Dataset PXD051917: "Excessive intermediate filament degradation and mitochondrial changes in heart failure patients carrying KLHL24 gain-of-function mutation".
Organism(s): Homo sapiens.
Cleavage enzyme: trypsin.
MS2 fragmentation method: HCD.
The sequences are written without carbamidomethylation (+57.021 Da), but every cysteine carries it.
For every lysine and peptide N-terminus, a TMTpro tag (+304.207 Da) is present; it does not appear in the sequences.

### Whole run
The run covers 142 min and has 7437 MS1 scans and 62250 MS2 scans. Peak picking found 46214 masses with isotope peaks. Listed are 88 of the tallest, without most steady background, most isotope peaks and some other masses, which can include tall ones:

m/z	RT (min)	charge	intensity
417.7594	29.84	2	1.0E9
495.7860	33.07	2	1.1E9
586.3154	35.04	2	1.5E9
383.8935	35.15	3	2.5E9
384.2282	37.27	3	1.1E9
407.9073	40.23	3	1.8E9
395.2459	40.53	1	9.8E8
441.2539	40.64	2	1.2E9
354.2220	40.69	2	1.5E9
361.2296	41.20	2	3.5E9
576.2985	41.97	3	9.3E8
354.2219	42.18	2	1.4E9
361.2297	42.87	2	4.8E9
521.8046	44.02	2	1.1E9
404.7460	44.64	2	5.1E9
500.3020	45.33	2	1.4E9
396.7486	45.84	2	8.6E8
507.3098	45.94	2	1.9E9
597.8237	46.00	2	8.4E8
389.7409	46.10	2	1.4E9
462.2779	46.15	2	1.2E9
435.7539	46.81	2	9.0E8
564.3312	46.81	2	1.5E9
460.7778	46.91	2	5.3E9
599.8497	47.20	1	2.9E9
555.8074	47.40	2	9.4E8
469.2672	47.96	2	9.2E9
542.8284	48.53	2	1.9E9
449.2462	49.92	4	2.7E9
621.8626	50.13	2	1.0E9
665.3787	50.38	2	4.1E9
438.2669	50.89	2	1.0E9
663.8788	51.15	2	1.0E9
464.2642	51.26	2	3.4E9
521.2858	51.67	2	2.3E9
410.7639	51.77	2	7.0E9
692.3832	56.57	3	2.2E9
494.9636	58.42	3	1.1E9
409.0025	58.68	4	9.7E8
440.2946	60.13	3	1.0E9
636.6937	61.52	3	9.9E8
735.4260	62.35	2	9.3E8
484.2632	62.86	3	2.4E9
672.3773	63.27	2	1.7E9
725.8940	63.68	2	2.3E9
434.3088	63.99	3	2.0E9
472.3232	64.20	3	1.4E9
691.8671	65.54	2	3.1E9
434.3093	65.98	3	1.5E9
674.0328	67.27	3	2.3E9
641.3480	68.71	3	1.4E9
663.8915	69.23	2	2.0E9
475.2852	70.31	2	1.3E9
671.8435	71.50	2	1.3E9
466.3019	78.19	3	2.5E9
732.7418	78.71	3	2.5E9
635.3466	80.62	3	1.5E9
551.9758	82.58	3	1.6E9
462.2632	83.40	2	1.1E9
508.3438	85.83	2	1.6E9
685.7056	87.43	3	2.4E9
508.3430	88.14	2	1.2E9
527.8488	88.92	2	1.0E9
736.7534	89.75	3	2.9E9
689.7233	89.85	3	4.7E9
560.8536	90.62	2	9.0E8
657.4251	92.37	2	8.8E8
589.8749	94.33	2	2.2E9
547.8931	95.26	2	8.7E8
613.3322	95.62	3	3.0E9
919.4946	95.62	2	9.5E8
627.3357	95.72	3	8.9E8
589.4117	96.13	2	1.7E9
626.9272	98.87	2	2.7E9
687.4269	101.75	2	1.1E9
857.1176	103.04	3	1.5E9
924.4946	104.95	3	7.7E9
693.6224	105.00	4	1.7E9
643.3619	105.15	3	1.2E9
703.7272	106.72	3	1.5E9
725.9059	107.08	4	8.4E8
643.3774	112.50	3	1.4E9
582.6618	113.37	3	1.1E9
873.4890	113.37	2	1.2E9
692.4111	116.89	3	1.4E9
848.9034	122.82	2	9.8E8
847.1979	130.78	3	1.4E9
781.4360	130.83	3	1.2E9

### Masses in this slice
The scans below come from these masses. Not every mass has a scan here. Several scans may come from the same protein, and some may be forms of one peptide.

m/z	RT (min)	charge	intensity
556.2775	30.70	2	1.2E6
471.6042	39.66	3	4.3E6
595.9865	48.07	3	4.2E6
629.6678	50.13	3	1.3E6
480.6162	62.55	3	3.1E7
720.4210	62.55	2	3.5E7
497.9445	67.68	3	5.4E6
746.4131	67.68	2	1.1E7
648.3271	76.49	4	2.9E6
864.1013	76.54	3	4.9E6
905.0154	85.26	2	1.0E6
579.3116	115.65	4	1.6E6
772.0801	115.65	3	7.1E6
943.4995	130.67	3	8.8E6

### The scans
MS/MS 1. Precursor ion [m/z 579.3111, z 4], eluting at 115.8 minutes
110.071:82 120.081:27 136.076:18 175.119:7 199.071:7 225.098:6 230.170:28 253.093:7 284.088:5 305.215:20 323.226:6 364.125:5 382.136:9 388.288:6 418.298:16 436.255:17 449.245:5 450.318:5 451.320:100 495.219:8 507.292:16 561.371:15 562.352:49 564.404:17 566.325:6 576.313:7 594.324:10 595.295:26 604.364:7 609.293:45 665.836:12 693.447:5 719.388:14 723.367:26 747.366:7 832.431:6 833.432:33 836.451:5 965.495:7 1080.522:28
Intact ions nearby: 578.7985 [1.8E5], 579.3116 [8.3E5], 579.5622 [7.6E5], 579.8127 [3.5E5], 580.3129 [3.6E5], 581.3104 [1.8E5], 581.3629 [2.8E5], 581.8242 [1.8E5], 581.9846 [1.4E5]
ID: MASEIEDHIYQELK
Assignment confidence: 99%
Other possibilities: none found
Source protein: Transcription elongation factor A protein 3 (TCEA3, O75764)
Explained peaks: 451.320: y1 | 110.071: Imm-H | 609.293: b8(2+) | 1080.522: b7 | 723.367: b4 | 305.215: intact tag | 136.076: Imm-Y | 436.255: b1 | 564.404: y2 | 507.292: b2 | 665.836: b9(2+) | 594.324: b3 | 382.136: internal EDH | 495.219: internal IEDH | 965.495: b6 | 253.093: internal DH | 747.366: b10(2+) | 576.313: b3-H2O | 225.098: internal DH-CO | 566.325: a3 | 836.451: b5 | 364.125: internal EDH-H2O | 693.447: y3

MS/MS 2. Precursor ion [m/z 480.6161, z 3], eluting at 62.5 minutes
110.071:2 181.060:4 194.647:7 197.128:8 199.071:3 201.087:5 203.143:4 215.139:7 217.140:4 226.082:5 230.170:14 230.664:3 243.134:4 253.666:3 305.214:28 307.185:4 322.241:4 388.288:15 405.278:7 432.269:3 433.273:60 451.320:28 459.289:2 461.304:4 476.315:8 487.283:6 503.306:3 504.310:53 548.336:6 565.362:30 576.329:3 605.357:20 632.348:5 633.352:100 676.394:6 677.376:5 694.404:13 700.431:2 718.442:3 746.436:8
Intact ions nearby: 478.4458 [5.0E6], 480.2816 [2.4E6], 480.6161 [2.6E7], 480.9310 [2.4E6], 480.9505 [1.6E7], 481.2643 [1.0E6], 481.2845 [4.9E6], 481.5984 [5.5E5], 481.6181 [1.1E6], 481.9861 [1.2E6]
ID: QAEIENK
Assignment confidence: 99%
Other possibilities: none found
Source protein: Paralemmin-1 (PALM, O75781)
Explained peaks: 633.352: b3 | 433.273: b1 | 504.310: b2 | 565.362: y2 | 451.320: y1 | 305.214: intact tag | 605.357: a3 | 694.404: y3 | 746.436: b4 | 476.315: a2 | 215.139: internal EI-CO | 405.278: a1 | 548.336: y2-NH3 | 676.394: y3-H2O | 487.283: b2-NH3 | 201.087: internal AE | 677.376: y3-NH3 | 243.134: internal EI | 718.442: a4

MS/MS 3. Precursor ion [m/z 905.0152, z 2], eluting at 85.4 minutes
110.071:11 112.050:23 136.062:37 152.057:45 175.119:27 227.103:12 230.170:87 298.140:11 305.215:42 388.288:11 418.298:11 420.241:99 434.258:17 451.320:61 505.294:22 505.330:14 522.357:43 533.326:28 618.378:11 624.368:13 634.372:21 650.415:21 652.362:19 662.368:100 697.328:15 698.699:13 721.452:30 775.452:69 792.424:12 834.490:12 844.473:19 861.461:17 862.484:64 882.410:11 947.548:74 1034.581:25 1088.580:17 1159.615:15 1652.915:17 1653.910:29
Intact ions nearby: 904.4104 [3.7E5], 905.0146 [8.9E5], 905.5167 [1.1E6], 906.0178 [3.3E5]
ID: DIELSPEAQAK
Assignment confidence: 99%
Other possibilities: none found
Source protein: Monofunctional C1-tetrahydrofolate synthase, mitochondrial (MTHFD1L, Q6UB35)
Explained peaks: 662.368: b3 | 420.241: b1 | 947.548: y6 | 775.452: b4 | 862.484: b5 | 451.320: y1 | 522.357: y2 | 305.215: intact tag | 721.452: y4 | 533.326: b2 | 1034.581: y7 | 634.372: a3 | 650.415: y3 | 844.473: b5-H2O | 1088.580: b7 | 1159.615: b8 | 505.330: a2 | 834.490: a5 | 227.103: internal PE | 298.140: internal PEA

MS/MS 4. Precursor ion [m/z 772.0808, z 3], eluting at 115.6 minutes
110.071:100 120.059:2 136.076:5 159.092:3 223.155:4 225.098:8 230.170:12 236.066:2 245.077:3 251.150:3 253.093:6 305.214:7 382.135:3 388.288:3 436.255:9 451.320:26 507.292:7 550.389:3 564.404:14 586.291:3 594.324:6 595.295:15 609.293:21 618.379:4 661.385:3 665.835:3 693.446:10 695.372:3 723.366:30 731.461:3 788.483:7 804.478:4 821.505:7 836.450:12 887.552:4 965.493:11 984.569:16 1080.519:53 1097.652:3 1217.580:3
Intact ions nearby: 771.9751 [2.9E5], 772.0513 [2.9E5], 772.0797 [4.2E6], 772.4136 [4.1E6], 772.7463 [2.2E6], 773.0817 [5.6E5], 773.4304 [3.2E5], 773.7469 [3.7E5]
Same neutral mass as scan 1, at another charge and at about the same time. The peaks in common include scan 1's b5, b6, b7, b8(2+), b9(2+), y1, y2 and y3.
ID: MASEIEDHIYQELK
Assignment confidence: 99%
Other possibilities: none found
Source protein: Transcription elongation factor A protein 3 (TCEA3, O75764)
Explained peaks: 110.071: Imm-H | 1080.519: b7 | 723.366: b4 | 451.320: y1 | 609.293: b8(2+) | 984.569: y5 | 564.404: y2 | 836.450: b5 | 965.493: b6 | 693.446: y3 | 436.255: b1 | 225.098: internal DH-CO | 507.292: b2 | 305.214: intact tag | 821.505: y4 | 594.324: b3 | 253.093: internal DH | 136.076: Imm-Y | 804.478: y4-NH3 | 223.155: internal HI-CO | 665.835: b9(2+) | 382.135: internal EDH | 695.372: a4 | 251.150: internal HI | 1217.580: b8 | 1097.652: y6 | 245.077: internal ED

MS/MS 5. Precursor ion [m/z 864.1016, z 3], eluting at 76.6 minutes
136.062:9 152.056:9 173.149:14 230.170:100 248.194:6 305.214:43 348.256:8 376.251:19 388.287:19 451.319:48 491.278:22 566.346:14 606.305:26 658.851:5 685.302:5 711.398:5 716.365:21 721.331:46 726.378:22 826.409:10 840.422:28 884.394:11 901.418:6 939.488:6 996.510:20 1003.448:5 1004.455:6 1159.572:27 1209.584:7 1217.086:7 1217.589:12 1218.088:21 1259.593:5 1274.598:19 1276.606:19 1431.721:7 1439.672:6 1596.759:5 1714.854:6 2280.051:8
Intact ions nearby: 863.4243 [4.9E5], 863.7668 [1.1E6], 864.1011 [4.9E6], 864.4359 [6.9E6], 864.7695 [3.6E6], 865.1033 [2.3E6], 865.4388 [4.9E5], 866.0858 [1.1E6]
ID: ADDDYKDYGVNCDK
Assignment confidence: 99%
Other possibilities: none found
Source protein: Transcription elongation factor A protein 3 (TCEA3, O75764)
Explained peaks: 451.319: y1 | 721.331: b4 | 305.214: intact tag | 840.422: y4 | 1159.572: y7 | 606.305: b3 | 726.378: y3 | 491.278: b2 | 716.365: b7(2+) | 996.510: y6 | 376.251: b1 | 1274.598: y8 | 566.346: y2 | 884.394: b5 | 826.409: b9(2+) | 348.256: a1 | 1431.721: b7 | 939.488: y5 | 711.398: internal DYK | 658.851: b6(2+)

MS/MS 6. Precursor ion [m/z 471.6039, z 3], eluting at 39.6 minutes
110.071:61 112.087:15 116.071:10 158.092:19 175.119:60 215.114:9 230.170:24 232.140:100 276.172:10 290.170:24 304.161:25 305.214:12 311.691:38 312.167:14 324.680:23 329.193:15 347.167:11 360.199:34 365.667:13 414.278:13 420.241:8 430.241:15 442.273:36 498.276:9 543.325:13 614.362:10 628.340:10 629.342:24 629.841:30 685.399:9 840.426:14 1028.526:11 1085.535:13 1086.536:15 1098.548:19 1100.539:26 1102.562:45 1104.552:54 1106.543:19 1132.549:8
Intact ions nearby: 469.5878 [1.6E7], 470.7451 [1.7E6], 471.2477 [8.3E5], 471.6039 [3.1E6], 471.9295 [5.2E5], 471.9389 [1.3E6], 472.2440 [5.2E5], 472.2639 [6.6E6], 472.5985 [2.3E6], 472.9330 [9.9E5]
ID: GEKGEER
Assignment confidence: 45%
Other possibilities: none found
Source protein: Transcription elongation factor A protein 3 (TCEA3, O75764), if the peptide is right
Explained peaks: 175.119: y1 | 304.161: y2 | 158.092: y1-NH3 | 112.087: Imm-R-NH3 | 305.214: intact tag

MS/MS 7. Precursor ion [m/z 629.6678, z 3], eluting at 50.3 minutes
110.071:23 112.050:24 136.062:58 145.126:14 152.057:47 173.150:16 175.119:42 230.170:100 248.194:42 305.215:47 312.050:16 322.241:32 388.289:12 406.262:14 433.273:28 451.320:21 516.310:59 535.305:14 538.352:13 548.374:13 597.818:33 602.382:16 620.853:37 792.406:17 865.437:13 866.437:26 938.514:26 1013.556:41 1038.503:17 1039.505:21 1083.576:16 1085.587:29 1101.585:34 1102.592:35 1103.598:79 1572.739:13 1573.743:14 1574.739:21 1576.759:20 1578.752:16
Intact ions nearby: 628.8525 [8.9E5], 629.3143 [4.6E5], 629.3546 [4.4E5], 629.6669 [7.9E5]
ID: QMQDDEQKTR
Assignment confidence: 60%
Other possibilities: none found
Source protein: Paralemmin-1 (PALM, O75781), if the peptide is right
Explained peaks: 305.215: intact tag | 175.119: y1 | 433.273: b1

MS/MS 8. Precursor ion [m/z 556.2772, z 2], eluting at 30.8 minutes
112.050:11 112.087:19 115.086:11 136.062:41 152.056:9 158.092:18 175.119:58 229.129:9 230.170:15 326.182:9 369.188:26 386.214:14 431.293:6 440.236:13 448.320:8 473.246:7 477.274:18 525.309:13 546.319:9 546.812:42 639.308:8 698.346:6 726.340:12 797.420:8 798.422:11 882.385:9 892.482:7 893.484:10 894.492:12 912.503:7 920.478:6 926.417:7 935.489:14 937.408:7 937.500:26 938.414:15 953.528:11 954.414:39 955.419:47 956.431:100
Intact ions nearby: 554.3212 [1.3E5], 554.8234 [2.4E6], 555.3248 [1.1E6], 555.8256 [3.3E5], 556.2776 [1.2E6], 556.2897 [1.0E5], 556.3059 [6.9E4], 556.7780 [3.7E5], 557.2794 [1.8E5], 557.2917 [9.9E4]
ID: SSCSPGGR
Assignment confidence: 90%
Other possibilities: none found
Source protein: Monofunctional C1-tetrahydrofolate synthase, mitochondrial (MTHFD1L, Q6UB35)
Explained peaks: 175.119: y1 | 369.188: y4-NH3 | 112.087: Imm-R-NH3 | 158.092: y1-NH3 | 386.214: y4 | 726.340: b4 | 639.308: b3 | 473.246: y5 | 698.346: a4

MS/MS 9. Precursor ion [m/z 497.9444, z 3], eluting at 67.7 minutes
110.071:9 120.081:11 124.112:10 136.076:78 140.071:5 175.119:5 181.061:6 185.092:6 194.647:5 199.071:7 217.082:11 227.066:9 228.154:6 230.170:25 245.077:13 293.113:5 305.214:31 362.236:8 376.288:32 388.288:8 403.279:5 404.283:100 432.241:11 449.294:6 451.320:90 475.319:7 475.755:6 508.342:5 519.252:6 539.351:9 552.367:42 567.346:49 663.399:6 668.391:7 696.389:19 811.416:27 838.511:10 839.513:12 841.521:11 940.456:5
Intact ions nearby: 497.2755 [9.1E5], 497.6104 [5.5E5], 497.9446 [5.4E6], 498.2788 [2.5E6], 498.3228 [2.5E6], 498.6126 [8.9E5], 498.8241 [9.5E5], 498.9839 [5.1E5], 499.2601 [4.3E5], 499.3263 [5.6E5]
ID: VYEDETK
Assignment confidence: 99%
Other possibilities: none found
Source protein: Paralemmin-1 (PALM, O75781)
Explained peaks: 404.283: b1 | 451.320: y1 | 136.076: Imm-Y | 567.346: b2 | 552.367: y2 | 376.288: a1 | 305.214: intact tag | 811.416: b4 | 696.389: b3 | 245.077: internal ED | 217.082: internal ED-CO | 539.351: a2 | 227.066: internal ED-H2O | 668.391: a3 | 663.399: y3-H2O | 293.113: internal YE | 940.456: b5

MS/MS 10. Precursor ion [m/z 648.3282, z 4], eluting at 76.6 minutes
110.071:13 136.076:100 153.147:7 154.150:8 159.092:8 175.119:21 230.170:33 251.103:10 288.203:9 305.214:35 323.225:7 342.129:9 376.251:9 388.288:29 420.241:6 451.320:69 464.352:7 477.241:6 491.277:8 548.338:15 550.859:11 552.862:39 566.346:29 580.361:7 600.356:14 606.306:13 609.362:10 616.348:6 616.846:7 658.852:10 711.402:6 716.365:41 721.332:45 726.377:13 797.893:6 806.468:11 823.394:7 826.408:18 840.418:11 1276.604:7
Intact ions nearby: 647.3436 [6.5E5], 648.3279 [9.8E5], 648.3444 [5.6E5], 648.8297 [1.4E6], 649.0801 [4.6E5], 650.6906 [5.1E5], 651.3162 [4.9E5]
Same neutral mass as scan 5, at another charge and at about the same time. Shared peaks include scan 5's b4, b6(2+), b7(2+), b9(2+), y1, y2, y3 and y4.
ID: ADDDYKDYGVNCDK
Assignment confidence: 99%
Other possibilities: none found
Source protein: Transcription elongation factor A protein 3 (TCEA3, O75764)
Explained peaks: 136.076: Imm-Y | 451.320: y1 | 721.332: b4 | 716.365: b7(2+) | 305.214: intact tag | 566.346: y2 | 826.408: b9(2+) | 548.338: y2-H2O | 606.306: b3 | 726.377: y3 | 840.418: y4 | 658.852: b6(2+) | 376.251: b1 | 491.277: b2 | 823.394: y4-NH3 | 711.402: internal DYK | 797.893: b8(2+)

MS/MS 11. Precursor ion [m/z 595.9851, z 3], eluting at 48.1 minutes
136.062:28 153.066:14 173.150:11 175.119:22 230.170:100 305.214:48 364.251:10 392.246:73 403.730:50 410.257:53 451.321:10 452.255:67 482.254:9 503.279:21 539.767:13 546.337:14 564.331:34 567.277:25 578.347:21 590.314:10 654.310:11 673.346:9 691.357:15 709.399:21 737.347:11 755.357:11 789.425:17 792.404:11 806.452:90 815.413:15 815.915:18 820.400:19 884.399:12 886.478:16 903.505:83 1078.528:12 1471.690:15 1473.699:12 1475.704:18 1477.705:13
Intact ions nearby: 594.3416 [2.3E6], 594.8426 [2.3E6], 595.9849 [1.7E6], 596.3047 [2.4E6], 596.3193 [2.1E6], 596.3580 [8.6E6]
ID: RQMQDDEQK
Assignment confidence: 90%
Other possibilities: none found
Source protein: Paralemmin-1 (PALM, O75781)
Explained peaks: 305.214: intact tag | 539.767: b6(2+) | 1078.528: b6 | 654.310: y8-H2O(2+) | 451.321: y1 | 590.314: precursor-NH3(3+) | 482.254: b5(2+)

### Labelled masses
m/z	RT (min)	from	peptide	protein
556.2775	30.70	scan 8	SSCSPGGR	MTHFD1L
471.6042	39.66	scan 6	GEKGEER (only a guess)	TCEA3, if the peptide is right
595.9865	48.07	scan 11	RQMQDDEQK	PALM
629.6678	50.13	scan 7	QMQDDEQKTR (uncertain)	PALM, if the peptide is right
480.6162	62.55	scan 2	QAEIENK	PALM
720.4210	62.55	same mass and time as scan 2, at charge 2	QAEIENK	PALM
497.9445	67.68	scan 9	VYEDETK	PALM
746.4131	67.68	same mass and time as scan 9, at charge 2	VYEDETK	PALM
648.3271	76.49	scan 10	ADDDYKDYGVNCDK	TCEA3
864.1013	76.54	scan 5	ADDDYKDYGVNCDK	TCEA3
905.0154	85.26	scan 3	DIELSPEAQAK	MTHFD1L
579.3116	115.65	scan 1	MASEIEDHIYQELK	TCEA3
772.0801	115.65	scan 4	MASEIEDHIYQELK	TCEA3
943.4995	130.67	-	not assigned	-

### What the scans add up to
- Scans 1, 4, 5 and 10: 2 peptides of Transcription elongation factor A protein 3 (TCEA3, O75764). These scans cover residues 201-228 of its 348 residues. Scan 6 may belong here too.
- Scans 2, 9 and 11: 3 peptides of Paralemmin-1 (PALM, O75781). These scans cover residues 25-31, 72-80 and 205-211 of its 387 residues. Scan 7 may belong here too.
- Scans 3 and 8: 2 peptides of Monofunctional C1-tetrahydrofolate synthase, mitochondrial (MTHFD1L, Q6UB35). These scans cover residues 59-66 and 881-891 of its 978 residues.